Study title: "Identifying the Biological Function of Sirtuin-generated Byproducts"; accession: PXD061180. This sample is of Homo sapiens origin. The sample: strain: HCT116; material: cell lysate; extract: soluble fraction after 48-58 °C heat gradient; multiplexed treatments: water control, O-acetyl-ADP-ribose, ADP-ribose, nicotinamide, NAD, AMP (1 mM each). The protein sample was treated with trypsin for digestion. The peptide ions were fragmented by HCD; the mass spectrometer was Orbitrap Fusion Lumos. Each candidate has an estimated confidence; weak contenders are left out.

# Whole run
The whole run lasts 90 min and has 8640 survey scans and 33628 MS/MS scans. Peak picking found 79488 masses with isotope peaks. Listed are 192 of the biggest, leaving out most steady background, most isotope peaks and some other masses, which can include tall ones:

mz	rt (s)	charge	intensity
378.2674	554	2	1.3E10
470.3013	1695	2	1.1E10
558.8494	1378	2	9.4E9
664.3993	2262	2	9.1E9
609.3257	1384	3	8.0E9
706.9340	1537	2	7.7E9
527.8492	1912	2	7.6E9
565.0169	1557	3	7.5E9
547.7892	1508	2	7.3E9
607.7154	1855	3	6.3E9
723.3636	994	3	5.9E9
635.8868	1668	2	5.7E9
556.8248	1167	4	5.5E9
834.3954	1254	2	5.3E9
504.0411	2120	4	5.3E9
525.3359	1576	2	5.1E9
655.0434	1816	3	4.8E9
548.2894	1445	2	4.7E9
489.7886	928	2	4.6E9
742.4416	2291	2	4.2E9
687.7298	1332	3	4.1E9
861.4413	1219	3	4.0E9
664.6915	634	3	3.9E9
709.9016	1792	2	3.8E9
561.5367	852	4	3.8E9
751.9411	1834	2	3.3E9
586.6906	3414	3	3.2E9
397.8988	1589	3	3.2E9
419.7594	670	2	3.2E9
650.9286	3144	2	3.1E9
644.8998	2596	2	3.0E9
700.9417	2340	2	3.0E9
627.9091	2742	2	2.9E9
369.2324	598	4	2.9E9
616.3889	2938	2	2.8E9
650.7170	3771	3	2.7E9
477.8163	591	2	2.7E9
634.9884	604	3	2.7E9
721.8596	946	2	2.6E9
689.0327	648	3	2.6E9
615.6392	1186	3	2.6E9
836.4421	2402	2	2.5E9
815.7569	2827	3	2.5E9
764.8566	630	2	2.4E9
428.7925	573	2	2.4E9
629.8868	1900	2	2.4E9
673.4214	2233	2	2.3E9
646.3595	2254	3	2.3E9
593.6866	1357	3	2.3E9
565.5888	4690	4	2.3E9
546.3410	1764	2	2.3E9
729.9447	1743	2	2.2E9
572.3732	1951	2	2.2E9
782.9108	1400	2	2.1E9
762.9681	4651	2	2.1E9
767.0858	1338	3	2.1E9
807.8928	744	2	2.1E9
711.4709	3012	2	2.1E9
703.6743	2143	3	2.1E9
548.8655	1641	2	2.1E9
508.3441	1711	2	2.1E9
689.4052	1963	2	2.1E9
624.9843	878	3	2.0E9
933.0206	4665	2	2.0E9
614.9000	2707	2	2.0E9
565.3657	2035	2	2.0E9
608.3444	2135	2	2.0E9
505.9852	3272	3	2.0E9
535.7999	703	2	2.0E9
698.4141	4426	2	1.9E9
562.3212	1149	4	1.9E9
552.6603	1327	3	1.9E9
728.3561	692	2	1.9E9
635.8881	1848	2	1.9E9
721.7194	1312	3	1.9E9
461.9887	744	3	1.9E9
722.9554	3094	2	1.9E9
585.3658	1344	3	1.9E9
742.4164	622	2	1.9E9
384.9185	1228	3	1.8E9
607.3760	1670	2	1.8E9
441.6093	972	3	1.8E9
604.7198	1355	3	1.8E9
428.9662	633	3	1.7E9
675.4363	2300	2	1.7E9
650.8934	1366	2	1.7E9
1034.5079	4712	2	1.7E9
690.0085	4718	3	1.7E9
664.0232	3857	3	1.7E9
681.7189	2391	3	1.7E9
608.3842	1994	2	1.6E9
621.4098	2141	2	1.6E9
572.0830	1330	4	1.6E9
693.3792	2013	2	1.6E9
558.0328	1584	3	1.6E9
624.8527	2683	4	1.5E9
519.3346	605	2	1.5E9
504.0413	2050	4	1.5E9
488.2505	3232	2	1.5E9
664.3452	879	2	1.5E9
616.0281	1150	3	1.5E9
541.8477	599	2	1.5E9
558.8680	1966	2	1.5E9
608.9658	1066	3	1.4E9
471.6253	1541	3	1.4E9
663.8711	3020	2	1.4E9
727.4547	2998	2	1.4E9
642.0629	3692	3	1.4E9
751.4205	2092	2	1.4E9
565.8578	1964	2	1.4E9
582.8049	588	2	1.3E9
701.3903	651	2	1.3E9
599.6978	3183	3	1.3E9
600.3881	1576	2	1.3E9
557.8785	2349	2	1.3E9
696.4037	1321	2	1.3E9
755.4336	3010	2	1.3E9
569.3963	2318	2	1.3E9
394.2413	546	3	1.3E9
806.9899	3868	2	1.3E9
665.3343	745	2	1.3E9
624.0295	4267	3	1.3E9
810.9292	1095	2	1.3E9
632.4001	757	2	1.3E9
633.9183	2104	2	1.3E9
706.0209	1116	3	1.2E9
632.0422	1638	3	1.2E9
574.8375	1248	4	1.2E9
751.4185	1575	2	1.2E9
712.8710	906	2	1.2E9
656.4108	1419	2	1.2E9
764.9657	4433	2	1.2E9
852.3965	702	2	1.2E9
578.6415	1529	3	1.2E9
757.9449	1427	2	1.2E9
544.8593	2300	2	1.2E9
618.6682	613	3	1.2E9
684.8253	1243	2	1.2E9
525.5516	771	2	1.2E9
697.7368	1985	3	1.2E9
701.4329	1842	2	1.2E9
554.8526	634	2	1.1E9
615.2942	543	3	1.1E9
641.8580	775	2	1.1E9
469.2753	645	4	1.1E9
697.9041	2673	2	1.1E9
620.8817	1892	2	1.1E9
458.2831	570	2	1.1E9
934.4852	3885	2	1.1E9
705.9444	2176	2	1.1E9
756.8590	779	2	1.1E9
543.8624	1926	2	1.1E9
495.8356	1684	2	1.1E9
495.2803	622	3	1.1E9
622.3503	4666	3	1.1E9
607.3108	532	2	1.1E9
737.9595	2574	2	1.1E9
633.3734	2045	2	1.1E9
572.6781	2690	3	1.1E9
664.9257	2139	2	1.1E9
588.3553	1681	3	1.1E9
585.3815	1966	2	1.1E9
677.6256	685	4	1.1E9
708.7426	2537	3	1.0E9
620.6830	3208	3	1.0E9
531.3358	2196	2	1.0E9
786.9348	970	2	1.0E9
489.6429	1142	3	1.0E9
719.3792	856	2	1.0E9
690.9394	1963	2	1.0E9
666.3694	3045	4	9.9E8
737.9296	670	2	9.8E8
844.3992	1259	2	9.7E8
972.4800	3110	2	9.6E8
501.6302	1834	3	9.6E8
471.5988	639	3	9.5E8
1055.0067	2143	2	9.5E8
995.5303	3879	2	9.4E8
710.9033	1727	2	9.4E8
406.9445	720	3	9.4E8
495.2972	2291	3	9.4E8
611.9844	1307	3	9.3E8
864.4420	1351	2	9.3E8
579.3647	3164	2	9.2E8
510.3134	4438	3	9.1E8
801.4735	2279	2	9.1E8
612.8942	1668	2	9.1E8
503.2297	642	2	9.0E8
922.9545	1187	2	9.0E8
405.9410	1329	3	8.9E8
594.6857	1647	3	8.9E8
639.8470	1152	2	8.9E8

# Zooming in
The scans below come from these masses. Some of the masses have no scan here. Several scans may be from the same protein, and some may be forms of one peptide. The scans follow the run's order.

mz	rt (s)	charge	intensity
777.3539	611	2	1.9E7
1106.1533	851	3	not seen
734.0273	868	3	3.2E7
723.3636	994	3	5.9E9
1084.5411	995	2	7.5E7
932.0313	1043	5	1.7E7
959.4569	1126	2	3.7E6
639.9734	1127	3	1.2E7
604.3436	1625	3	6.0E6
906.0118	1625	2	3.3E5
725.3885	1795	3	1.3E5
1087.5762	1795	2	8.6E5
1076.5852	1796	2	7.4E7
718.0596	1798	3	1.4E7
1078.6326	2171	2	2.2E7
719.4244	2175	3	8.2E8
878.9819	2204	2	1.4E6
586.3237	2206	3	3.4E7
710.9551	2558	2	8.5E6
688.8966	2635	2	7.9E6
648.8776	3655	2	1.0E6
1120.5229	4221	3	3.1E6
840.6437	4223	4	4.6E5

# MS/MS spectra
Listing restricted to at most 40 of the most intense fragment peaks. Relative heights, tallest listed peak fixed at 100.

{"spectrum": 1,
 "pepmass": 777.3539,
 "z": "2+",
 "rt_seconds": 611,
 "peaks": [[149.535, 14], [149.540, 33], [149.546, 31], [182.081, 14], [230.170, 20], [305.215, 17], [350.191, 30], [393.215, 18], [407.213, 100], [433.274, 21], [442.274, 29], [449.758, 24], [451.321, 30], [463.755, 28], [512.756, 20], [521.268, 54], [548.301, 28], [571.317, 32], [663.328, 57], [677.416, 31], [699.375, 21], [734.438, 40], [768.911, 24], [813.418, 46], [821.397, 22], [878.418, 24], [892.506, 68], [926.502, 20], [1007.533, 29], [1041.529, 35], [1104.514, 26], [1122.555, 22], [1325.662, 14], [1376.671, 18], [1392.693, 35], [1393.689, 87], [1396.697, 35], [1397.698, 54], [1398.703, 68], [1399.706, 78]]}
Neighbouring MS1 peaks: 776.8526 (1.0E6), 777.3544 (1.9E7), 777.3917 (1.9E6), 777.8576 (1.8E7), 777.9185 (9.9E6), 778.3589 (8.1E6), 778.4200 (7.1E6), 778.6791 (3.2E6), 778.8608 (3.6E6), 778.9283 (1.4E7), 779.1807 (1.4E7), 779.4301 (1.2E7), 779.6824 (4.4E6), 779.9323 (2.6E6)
Fragment ions: 182.081 [y1] | 305.215 [tag ion] | 442.274 [b1] | 463.755 [b5++] | 512.756 [b6-NH3++] | 521.268 [b6++] | 571.317 [b2] | 699.375 [b3] | 813.418 [b4] | 926.502 [b5] | 1041.529 [b6]
Call: (tmtpro)-HEQNIDC(cam)GGGY
ID confidence: very high, 99%

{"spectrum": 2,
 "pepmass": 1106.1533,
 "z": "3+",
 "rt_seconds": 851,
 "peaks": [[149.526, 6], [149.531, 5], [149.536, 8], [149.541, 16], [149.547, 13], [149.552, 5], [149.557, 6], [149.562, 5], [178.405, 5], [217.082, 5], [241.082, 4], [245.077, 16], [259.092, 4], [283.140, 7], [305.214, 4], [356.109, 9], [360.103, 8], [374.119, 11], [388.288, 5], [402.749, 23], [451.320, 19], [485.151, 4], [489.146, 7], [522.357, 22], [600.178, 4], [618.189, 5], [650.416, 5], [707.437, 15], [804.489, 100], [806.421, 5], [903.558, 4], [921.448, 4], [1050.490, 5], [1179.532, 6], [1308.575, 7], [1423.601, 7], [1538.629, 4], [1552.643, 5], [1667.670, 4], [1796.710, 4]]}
Fragment ions: 217.082 [a2] | 241.082 [int. EE-H2O] | 245.077 [b2] | 259.092 [int. EE] | 283.140 [int. PGQ] | 305.214 [tag ion] | 356.109 [int. EDE-H2O] | 360.103 [b3] | 374.119 [int. EDE] | 402.749 [y5++] | 451.320 [y1] | 489.146 [b4] | 522.357 [y2] | 600.178 [b5-H2O] | 618.189 [b5] | 650.416 [y3] | 707.437 [y4] | 804.489 [y5] | 806.421 [int. EEDK(tmtpro)] | 903.558 [y6] | 1538.629 [b10] | 1667.670 [b11] | 1796.710 [b12]
Call: DEDEEDEEDK(tmtpro)EEDEEEDVPGQAK(tmtpro)
ID confidence: very high, 98%

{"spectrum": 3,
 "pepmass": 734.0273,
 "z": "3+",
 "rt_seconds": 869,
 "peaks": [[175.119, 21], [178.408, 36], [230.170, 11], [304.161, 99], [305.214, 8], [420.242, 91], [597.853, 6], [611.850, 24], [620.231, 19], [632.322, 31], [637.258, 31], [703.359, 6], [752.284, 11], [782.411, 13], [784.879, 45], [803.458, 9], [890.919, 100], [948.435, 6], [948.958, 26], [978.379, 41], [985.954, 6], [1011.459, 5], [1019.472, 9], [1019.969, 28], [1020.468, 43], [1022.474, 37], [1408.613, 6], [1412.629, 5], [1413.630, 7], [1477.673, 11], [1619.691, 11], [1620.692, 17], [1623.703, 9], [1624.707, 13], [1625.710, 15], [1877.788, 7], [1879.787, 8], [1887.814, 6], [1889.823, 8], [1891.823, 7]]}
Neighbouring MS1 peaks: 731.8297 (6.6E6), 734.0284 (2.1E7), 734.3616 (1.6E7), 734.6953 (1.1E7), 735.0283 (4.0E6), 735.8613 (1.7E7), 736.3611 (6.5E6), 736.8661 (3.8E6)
Fragment ions: 175.119 [y1] | 304.161 [y2] | 305.214 [tag ion] | 420.242 [b1] | 611.850 [b6++] | 620.231 [y4-NH3] | 632.322 [b3] | 637.258 [y4] | 703.359 [b4] | 752.284 [y5] | 782.411 [b9++] | 784.879 [y10++] | 803.458 [int. PDASK(tmtpro)] | 890.919 [y12++] | 948.958 [b11++] | 978.379 [y7]
Call: (tmtpro)-DPDASK(tmtpro)PEDW(diox)DER
ID confidence: high, 90%

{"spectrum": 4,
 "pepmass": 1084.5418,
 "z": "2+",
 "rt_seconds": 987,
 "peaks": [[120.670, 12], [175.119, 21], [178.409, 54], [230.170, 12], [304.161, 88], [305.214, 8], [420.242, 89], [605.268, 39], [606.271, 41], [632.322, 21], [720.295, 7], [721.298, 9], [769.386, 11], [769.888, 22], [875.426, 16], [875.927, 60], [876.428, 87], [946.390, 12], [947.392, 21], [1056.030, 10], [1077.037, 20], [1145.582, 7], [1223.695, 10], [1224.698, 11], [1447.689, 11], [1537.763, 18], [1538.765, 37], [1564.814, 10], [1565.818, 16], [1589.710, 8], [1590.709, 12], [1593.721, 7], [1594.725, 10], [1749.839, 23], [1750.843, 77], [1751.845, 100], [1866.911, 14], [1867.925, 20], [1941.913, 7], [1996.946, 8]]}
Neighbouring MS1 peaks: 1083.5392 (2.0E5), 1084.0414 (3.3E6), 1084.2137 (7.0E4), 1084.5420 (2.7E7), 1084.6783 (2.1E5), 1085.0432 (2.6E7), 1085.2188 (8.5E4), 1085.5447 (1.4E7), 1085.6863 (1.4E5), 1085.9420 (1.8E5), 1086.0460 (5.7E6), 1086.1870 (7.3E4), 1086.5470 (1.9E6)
Compared with scan 3, the neutral mass is about 31.99 Da lighter. The peaks in common include scan 3's b1, b3, y1 and y2. Shifted by that mass: that scan's y4 to 605.268, y5 to 720.295, y7 to 946.390.
Fragment ions: 175.119 [y1] | 304.161 [y2] | 305.214 [tag ion] | 420.242 [b1] | 605.268 [y4] | 632.322 [b3] | 720.295 [y5] | 946.390 [y7]
Call: (tmtpro)-DPDASK(tmtpro)PEDWDER
ID confidence: very high, 99%

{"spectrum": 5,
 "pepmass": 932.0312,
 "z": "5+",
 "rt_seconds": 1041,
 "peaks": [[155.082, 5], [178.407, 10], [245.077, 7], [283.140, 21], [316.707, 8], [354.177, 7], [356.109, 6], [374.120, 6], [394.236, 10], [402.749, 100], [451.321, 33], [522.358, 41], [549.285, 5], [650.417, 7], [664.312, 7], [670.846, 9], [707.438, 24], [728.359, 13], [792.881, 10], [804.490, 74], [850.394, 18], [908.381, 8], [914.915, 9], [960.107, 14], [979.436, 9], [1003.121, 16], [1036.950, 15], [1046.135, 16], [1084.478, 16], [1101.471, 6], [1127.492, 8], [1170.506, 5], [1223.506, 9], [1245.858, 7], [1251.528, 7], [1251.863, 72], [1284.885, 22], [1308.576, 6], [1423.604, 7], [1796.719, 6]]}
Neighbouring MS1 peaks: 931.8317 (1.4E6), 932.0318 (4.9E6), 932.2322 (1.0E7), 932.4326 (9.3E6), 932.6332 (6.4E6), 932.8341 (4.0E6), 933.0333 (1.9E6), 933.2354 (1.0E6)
Against scan 2, this peptide measures about 1339.68 Da heavier. Recurring here: scan 2's y1, y2, y3, y4, y5 and y5++.
Fragment ions: 155.082 [int. PG] | 245.077 [int. DE] | 283.140 [int. PGQ] | 354.177 [int. PGQA] | 356.109 [int. EDE-H2O] | 374.120 [int. EDE] | 394.236 [y5-NH3++] | 402.749 [y5++] | 451.321 [y1] | 522.358 [y2] | 549.285 [b2] | 650.417 [y3] | 664.312 [b3] | 670.846 [b6++] | 707.438 [y4] | 728.359 [b7++] | 792.881 [b8++] | 804.490 [y5] | 850.394 [b9++] | 908.381 [b5] | 914.915 [b10++] | 960.107 [b16+++] | 979.436 [b11++] | 1003.121 [b17+++] | 1036.950 [b12++] | 1046.135 [b18+++] | 1084.478 [b19+++] | 1101.471 [b13++] | 1127.492 [b20+++] | 1170.506 [b21+++] | 1223.506 [b15++] | 1251.863 [b23+++] | 1284.885 [b24+++]
Call: (tmtpro)-EDDEDK(tmtpro)DEDEEDEEDK(tmtpro)EEDEEEDVPGQAK(tmtpro)
ID confidence: very high, 99%

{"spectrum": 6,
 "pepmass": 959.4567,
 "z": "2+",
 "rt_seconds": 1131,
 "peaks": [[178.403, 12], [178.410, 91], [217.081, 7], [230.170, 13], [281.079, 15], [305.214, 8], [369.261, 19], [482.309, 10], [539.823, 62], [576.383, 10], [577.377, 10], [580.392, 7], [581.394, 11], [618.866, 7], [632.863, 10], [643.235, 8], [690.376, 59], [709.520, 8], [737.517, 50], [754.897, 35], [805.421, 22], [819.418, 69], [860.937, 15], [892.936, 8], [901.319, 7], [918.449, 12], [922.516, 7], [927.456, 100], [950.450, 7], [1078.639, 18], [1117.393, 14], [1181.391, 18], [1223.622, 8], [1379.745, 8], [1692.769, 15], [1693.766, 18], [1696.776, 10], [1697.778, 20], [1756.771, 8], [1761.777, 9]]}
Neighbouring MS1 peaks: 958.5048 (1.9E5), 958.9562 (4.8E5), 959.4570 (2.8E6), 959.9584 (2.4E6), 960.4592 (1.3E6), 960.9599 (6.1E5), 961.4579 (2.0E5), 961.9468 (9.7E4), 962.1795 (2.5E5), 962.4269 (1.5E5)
Fragment ions: 217.081 [y2-CH4SO] | 281.079 [y2] | 305.214 [tag ion] | 632.863 [b5++] | 643.235 [int. PEDWD] | 690.376 [b6++] | 709.520 [a1] | 737.517 [b1] | 754.897 [b7++] | 819.418 [b8++] | 892.936 [b9++] | 927.456 [prec-CH4SO++] | 950.450 [prec-H2O++] | 1078.639 [b4] | 1117.393 [y9-CH4SO] | 1181.391 [y9] | 1379.745 [b6]
Call: (tmtpro)-K(tmtpro)PEDWDEEM(ox)D
ID confidence: very high, 99%

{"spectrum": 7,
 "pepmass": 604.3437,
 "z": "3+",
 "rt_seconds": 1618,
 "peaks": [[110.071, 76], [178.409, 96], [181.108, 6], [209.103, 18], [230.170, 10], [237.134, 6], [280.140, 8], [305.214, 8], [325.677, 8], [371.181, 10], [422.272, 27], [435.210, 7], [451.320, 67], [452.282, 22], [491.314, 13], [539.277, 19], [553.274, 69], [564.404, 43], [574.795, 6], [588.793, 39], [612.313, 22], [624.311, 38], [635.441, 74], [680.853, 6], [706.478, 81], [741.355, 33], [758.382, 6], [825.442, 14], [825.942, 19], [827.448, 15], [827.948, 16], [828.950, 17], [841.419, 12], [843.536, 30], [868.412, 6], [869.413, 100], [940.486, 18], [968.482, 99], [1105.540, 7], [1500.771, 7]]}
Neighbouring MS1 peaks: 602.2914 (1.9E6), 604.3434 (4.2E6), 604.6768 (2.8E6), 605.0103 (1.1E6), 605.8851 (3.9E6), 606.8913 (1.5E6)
Fragment ions: 110.071 [H immonium] | 181.108 [int. HA-CO] | 209.103 [int. HA] | 237.134 [int. VH] | 280.140 [int. HAA] | 305.214 [tag ion] | 422.272 [y5++] | 451.320 [y1] | 452.282 [b1] | 553.274 [b6++] | 564.404 [y2] | 588.793 [b7++] | 612.313 [b2] | 624.311 [b8++] | 635.441 [y3] | 680.853 [b9++] | 706.478 [y4] | 741.355 [b3] | 841.419 [a4] | 843.536 [y5] | 869.413 [b4] | 940.486 [a5] | 968.482 [b5] | 1105.540 [b6]
Call: (tmtpro)-FC(cam)EQVHAAIK(tmtpro)
ID confidence: very high, 99%

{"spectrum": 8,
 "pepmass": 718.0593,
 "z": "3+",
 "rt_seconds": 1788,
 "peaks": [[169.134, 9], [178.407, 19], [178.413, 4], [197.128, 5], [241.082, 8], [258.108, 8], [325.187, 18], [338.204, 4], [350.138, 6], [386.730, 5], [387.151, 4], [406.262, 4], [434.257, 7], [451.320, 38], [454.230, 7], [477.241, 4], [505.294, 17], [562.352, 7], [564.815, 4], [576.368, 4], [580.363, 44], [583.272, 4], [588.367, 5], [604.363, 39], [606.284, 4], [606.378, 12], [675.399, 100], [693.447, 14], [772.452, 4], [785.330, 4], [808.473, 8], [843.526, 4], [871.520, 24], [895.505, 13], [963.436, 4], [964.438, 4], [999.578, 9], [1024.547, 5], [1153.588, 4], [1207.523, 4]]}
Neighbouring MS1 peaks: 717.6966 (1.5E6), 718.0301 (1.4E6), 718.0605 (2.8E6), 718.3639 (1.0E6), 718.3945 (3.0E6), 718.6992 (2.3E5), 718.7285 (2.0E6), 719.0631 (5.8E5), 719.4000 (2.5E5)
Fragment ions: 169.134 [int. PV-CO] | 197.128 [int. PV] | 258.108 [int. QE] | 325.187 [int. PVQ] | 387.151 [int. QEE] | 406.262 [a1] | 434.257 [b1] | 451.320 [y1] | 454.230 [int. PVQE] | 505.294 [b2] | 562.352 [y2-H2O] | 576.368 [a3] | 580.363 [y2] | 583.272 [int. PVQEE] | 604.363 [b3] | 675.399 [b4] | 693.447 [y3] | 772.452 [b5] | 808.473 [y4] | 843.526 [a6] | 871.520 [b6] | 895.505 [y5] | 999.578 [b7] | 1024.547 [y6] | 1153.588 [y7]
Call: (tmtpro)-EAVAPVQEESDLEK(tmtpro)
ID confidence: very high, 99%

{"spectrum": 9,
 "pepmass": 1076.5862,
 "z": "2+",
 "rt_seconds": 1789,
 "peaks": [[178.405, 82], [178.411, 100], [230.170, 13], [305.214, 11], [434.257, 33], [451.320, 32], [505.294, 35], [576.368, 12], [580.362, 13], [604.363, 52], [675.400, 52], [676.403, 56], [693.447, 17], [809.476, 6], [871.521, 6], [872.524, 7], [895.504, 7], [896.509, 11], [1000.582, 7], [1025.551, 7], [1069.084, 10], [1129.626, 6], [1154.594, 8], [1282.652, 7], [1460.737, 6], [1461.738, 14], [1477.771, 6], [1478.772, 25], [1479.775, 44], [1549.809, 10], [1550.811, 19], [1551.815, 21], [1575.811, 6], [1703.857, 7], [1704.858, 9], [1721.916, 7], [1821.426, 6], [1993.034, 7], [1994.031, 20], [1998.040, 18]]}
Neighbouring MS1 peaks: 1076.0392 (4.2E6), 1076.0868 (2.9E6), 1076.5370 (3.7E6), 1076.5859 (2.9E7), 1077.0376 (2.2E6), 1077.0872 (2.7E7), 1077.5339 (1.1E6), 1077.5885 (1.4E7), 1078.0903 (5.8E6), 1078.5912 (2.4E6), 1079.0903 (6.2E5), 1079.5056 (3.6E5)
Same neutral mass as scan 8, in a different charge state and at about the same time. Recurring here: that scan's b2, b3, b4, b6, y1, y2, y3 and y5.
Fragment ions: 305.214 [tag ion] | 434.257 [b1] | 451.320 [y1] | 505.294 [b2] | 576.368 [a3] | 580.362 [y2] | 604.363 [b3] | 675.400 [b4] | 693.447 [y3] | 871.521 [b6] | 895.504 [y5] | 1460.737 [y10-NH3] | 1477.771 [y10]
Call: (tmtpro)-EAVAPVQEESDLEK(tmtpro)
ID confidence: very high, 99%

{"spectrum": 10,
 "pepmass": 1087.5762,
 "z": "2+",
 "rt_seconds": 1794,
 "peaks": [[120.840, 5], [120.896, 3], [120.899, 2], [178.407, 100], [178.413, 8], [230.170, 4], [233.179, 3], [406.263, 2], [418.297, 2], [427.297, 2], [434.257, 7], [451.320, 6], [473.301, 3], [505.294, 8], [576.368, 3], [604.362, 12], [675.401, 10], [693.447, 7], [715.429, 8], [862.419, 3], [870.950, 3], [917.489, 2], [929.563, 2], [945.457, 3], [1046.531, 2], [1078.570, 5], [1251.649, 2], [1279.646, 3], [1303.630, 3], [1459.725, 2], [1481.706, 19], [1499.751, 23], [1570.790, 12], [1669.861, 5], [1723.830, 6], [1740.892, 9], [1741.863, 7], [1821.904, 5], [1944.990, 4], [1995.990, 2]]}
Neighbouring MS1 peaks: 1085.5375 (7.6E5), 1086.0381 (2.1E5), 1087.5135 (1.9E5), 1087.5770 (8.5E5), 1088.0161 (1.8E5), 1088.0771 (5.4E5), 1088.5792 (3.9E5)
Against scan 9, this peptide measures about 21.98 Da heavier. Shared peaks include that scan's b1, b2, b3, b4, y1 and y3. Shifted by that mass: that scan's y5 to 917.489, y10 to 1499.751.
Fragment ions: 406.263 [a1] | 434.257 [b1] | 451.320 [y1] | 505.294 [b2] | 576.368 [a3] | 604.362 [b3] | 675.401 [b4] | 693.447 [y3] | 870.950 [y13++] | 917.489 [y5] | 1046.531 [y6] | 1078.570 [prec-H2O++] | 1303.630 [y8] | 1481.706 [b11] | 1499.751 [y10] | 1570.790 [y11] | 1669.861 [y12] | 1723.830 [b13] | 1740.892 [y13]
Call: (tmtpro)-EAVAPVQEESDLEK(tmtpro) and a sodium ion in place of a proton (+21.982 Da), position not fixed by the fragments
ID confidence: high, 90%

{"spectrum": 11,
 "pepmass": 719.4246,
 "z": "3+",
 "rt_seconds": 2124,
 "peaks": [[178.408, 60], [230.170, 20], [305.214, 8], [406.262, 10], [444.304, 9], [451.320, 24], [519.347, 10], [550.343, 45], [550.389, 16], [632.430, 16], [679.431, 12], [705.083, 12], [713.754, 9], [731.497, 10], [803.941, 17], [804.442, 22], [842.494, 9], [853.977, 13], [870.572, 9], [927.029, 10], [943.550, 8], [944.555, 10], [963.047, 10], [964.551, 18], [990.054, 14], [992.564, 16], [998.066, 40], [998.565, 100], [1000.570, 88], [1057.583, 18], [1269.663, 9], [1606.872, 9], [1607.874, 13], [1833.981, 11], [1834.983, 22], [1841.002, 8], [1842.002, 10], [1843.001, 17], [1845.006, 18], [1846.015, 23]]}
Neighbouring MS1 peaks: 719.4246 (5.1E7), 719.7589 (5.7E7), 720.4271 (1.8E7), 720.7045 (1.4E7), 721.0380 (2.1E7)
Fragment ions: 305.214 [tag ion] | 406.262 [b1] | 444.304 [b5++] | 451.320 [y1] | 519.347 [b2] | 550.343 [b7++] | 550.389 [y2] | 632.430 [b3] | 679.431 [y3] | 713.754 [prec-NH3+++] | 731.497 [b4] | 803.941 [b11++] | 804.442 [b11++ isotope] | 842.494 [y4] | 870.572 [b5-NH3] | 943.550 [y5] | 1057.583 [y6] | 1269.663 [y8] | 1606.872 [b11] | 1607.874 [b11 isotope]
Call: (tmtpro)-TLIVRPDNTYEVK(tmtpro)
ID confidence: very high, 99%

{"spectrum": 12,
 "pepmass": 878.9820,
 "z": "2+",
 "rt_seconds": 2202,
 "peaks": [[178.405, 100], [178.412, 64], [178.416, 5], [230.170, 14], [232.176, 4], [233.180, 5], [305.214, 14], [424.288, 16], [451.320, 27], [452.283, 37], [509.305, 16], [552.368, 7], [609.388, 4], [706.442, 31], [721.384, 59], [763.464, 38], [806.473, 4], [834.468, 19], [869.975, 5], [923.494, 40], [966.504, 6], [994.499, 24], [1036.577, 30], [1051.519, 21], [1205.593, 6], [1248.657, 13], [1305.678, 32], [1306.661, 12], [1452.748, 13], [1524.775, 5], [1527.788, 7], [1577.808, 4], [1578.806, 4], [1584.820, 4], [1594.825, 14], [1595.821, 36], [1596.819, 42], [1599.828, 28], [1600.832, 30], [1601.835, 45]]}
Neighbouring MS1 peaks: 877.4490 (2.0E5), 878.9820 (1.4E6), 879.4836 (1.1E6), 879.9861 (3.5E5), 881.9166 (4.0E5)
Fragment ions: 305.214 [tag ion] | 424.288 [a1] | 451.320 [y1] | 452.283 [b1] | 509.305 [b2] | 552.368 [y2] | 609.388 [y3] | 706.442 [y4] | 721.384 [b4] | 763.464 [y5] | 806.473 [a5] | 834.468 [b5] | 869.975 [prec-H2O++] | 923.494 [y6] | 966.504 [a6] | 994.499 [b6] | 1036.577 [y7] | 1051.519 [b7] | 1205.593 [b9] | 1248.657 [y9] | 1305.678 [y10]
Call: (tmtpro)-FGPDIC(cam)GPGTK(tmtpro)
ID confidence: very high, 99%

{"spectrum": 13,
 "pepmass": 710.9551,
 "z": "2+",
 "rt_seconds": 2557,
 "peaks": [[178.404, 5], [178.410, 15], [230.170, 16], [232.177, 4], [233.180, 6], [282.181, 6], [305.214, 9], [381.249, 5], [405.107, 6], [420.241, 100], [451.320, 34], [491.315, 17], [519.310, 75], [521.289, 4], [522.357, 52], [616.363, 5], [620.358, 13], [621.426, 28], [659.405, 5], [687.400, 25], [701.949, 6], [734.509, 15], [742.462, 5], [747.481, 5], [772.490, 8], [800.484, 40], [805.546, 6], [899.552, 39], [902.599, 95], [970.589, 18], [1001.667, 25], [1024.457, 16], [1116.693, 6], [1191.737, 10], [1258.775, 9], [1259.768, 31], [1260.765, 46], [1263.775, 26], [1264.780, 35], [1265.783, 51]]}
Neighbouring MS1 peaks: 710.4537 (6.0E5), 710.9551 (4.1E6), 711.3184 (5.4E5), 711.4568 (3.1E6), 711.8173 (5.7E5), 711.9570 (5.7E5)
Fragment ions: 282.181 [int. PAL] | 305.214 [tag ion] | 381.249 [int. VPAL] | 420.241 [b1] | 451.320 [y1] | 491.315 [a2] | 519.310 [b2] | 522.357 [y2] | 616.363 [b3] | 621.426 [y3] | 659.405 [a4] | 687.400 [b4] | 701.949 [prec-H2O++] | 734.509 [y4] | 772.490 [a5] | 800.484 [b5] | 805.546 [y5] | 899.552 [b6] | 902.599 [y6] | 970.589 [b7] | 1001.667 [y7]
Call: (tmtpro)-DVPALVAK(tmtpro)
ID confidence: very high, 99%

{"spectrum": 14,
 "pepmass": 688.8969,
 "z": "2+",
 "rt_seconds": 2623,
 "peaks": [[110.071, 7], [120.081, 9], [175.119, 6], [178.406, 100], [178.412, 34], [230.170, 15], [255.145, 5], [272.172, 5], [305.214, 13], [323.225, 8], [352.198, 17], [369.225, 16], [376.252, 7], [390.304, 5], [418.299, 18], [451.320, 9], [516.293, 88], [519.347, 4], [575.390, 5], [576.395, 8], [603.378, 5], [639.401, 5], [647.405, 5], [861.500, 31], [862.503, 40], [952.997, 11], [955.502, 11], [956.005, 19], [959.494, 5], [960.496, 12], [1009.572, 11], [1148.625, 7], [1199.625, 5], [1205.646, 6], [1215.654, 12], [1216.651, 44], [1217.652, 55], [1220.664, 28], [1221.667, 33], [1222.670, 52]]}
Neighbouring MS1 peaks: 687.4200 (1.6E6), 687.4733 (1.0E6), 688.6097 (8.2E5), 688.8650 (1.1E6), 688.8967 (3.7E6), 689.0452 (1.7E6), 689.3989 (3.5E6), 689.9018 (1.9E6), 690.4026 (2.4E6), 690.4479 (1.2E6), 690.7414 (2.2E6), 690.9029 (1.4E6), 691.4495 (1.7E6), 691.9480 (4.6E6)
Fragment ions: 120.081 [F immonium] | 175.119 [y1] | 255.145 [y2-NH3] | 272.172 [y2] | 305.214 [tag ion] | 352.198 [y3-NH3] | 369.225 [y3] | 390.304 [a1] | 418.299 [b1] | 516.293 [y4] | 519.347 [b2] | 647.405 [b3] | 861.500 [b5] | 959.494 [y8]
Call: (tmtpro)-ITQVDFPPR
ID confidence: very high, 99%

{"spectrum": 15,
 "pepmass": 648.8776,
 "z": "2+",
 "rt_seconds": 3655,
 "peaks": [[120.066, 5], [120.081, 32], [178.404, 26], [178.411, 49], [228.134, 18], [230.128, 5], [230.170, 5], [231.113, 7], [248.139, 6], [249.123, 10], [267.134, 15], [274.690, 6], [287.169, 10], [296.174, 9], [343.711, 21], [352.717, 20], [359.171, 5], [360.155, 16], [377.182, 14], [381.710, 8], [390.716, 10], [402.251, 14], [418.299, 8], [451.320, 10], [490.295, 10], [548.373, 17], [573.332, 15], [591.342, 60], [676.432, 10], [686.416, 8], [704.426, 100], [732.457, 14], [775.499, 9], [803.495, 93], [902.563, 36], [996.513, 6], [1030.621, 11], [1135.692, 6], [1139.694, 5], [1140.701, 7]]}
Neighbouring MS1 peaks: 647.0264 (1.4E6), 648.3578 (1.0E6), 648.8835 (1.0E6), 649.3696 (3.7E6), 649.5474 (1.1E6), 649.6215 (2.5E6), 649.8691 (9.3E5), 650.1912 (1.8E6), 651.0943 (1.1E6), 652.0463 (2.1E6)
Fragment ions: 120.066 [y1] | 120.081 [F immonium] | 228.134 [int. VQ] | 249.123 [y2-H2O] | 267.134 [y2] | 377.182 [y3-H2O] | 490.295 [b2] | 573.332 [b3-H2O] | 591.342 [b3] | 676.432 [a4] | 686.416 [b4-H2O] | 704.426 [b4] | 775.499 [a5] | 803.495 [b5] | 902.563 [b6] | 1030.621 [b7]
Call: (tmtpro)-GQTLVVQFT
ID confidence: very high, 99%

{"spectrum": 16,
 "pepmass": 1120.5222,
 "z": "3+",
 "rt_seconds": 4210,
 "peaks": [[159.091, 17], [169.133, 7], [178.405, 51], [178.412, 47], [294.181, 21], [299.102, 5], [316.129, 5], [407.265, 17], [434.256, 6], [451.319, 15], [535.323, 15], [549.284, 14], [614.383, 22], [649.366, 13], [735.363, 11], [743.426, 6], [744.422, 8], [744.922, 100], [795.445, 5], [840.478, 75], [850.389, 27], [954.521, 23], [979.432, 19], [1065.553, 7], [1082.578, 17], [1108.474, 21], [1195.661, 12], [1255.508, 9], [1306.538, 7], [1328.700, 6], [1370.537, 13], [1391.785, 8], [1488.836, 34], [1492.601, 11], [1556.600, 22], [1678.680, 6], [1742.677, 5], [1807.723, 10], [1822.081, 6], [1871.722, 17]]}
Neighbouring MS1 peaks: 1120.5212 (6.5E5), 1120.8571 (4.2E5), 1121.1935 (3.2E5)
Fragment ions: 159.091 [W immonium] | 294.181 [int. PPV] | 316.129 [int. EW] | 407.265 [int. PPVI] | 434.256 [b1] | 451.319 [y1] | 535.323 [int. PPVIQ] | 549.284 [b2] | 614.383 [y2] | 649.366 [int. PPVIQN] | 735.363 [b3] | 743.426 [y3] | 744.922 [y10++] | 840.478 [y4] | 850.389 [b4] | 954.521 [y5] | 979.432 [b5] | 1065.553 [y6-NH3] | 1082.578 [y6] | 1108.474 [b6] | 1195.661 [y7] | 1255.508 [b7] | 1306.538 [b8-CH4SO] | 1370.537 [b8] | 1391.785 [y9] | 1488.836 [y10] | 1492.601 [b10-CH4SO] | 1556.600 [b10] | 1678.680 [b11-CH4SO] | 1742.677 [b11] | 1807.723 [b12-CH4SO] | 1871.722 [b12]
Call: (tmtpro)-EDWDEEM(ox)DGEWEPPVIQNPEYK(tmtpro)
ID confidence: very high, 99%

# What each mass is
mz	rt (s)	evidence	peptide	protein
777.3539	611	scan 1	(tmtpro)-HEQNIDC(cam)GGGY	CALR
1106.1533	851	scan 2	DEDEEDEEDK(tmtpro)EEDEEEDVPGQAK(tmtpro)	CALR
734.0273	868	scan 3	(tmtpro)-DPDASK(tmtpro)PEDW(diox)DER	CALR
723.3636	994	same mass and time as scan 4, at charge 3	(tmtpro)-DPDASK(tmtpro)PEDWDER	CALR
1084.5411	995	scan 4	(tmtpro)-DPDASK(tmtpro)PEDWDER	CALR
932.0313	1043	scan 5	(tmtpro)-EDDEDK(tmtpro)DEDEEDEEDK(tmtpro)EEDEEEDVPGQAK(tmtpro)	CALR
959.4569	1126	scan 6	(tmtpro)-K(tmtpro)PEDWDEEM(ox)D	CALR
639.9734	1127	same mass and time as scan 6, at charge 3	(tmtpro)-K(tmtpro)PEDWDEEM(ox)D	CALR
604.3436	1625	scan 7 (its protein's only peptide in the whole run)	(tmtpro)-FC(cam)EQVHAAIK(tmtpro)	CCNDBP1 (rests on one peptide)
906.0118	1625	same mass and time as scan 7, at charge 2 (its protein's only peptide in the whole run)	(tmtpro)-FC(cam)EQVHAAIK(tmtpro)	CCNDBP1 (rests on one peptide)
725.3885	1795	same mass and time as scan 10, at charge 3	(tmtpro)-EAVAPVQEESDLEK(tmtpro) with a sodium ion in place of a proton (+21.982 Da); the site is not settled	DYNC1I2
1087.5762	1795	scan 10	(tmtpro)-EAVAPVQEESDLEK(tmtpro) plus a sodium ion in place of a proton (+21.982 Da), site not determined	DYNC1I2
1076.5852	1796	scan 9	(tmtpro)-EAVAPVQEESDLEK(tmtpro)	DYNC1I2
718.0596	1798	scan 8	(tmtpro)-EAVAPVQEESDLEK(tmtpro)	DYNC1I2
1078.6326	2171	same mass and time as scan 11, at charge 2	(tmtpro)-TLIVRPDNTYEVK(tmtpro)	CALR
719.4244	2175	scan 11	(tmtpro)-TLIVRPDNTYEVK(tmtpro)	CALR
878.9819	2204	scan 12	(tmtpro)-FGPDIC(cam)GPGTK(tmtpro)	CALR
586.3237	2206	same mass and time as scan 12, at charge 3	(tmtpro)-FGPDIC(cam)GPGTK(tmtpro)	CALR
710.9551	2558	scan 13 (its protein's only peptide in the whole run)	(tmtpro)-DVPALVAK(tmtpro)	PTCD2 (rests on one peptide)
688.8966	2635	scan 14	(tmtpro)-ITQVDFPPR	DYNC1I2
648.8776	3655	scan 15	(tmtpro)-GQTLVVQFT	CALR
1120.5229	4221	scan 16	(tmtpro)-EDWDEEM(ox)DGEWEPPVIQNPEYK(tmtpro)	CALR
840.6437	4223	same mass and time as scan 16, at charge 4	(tmtpro)-EDWDEEM(ox)DGEWEPPVIQNPEYK(tmtpro)	CALR

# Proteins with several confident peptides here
- Scans 1, 2, 3, 4, 5, 6, 11, 12, 15 and 16: 9 peptides of Calreticulin (CALR, P27797). These scans cover residues 88-96, 99-109, 132-142, 173-185, 210-222, 249-272 and 386-414 of its 417 residues.
- Scans 8, 9, 10 and 14: 2 peptides of Cytoplasmic dynein 1 intermediate chain 2 (DYNC1I2, Q13409). These scans cover residues 42-55 and 143-151 of its 638 residues.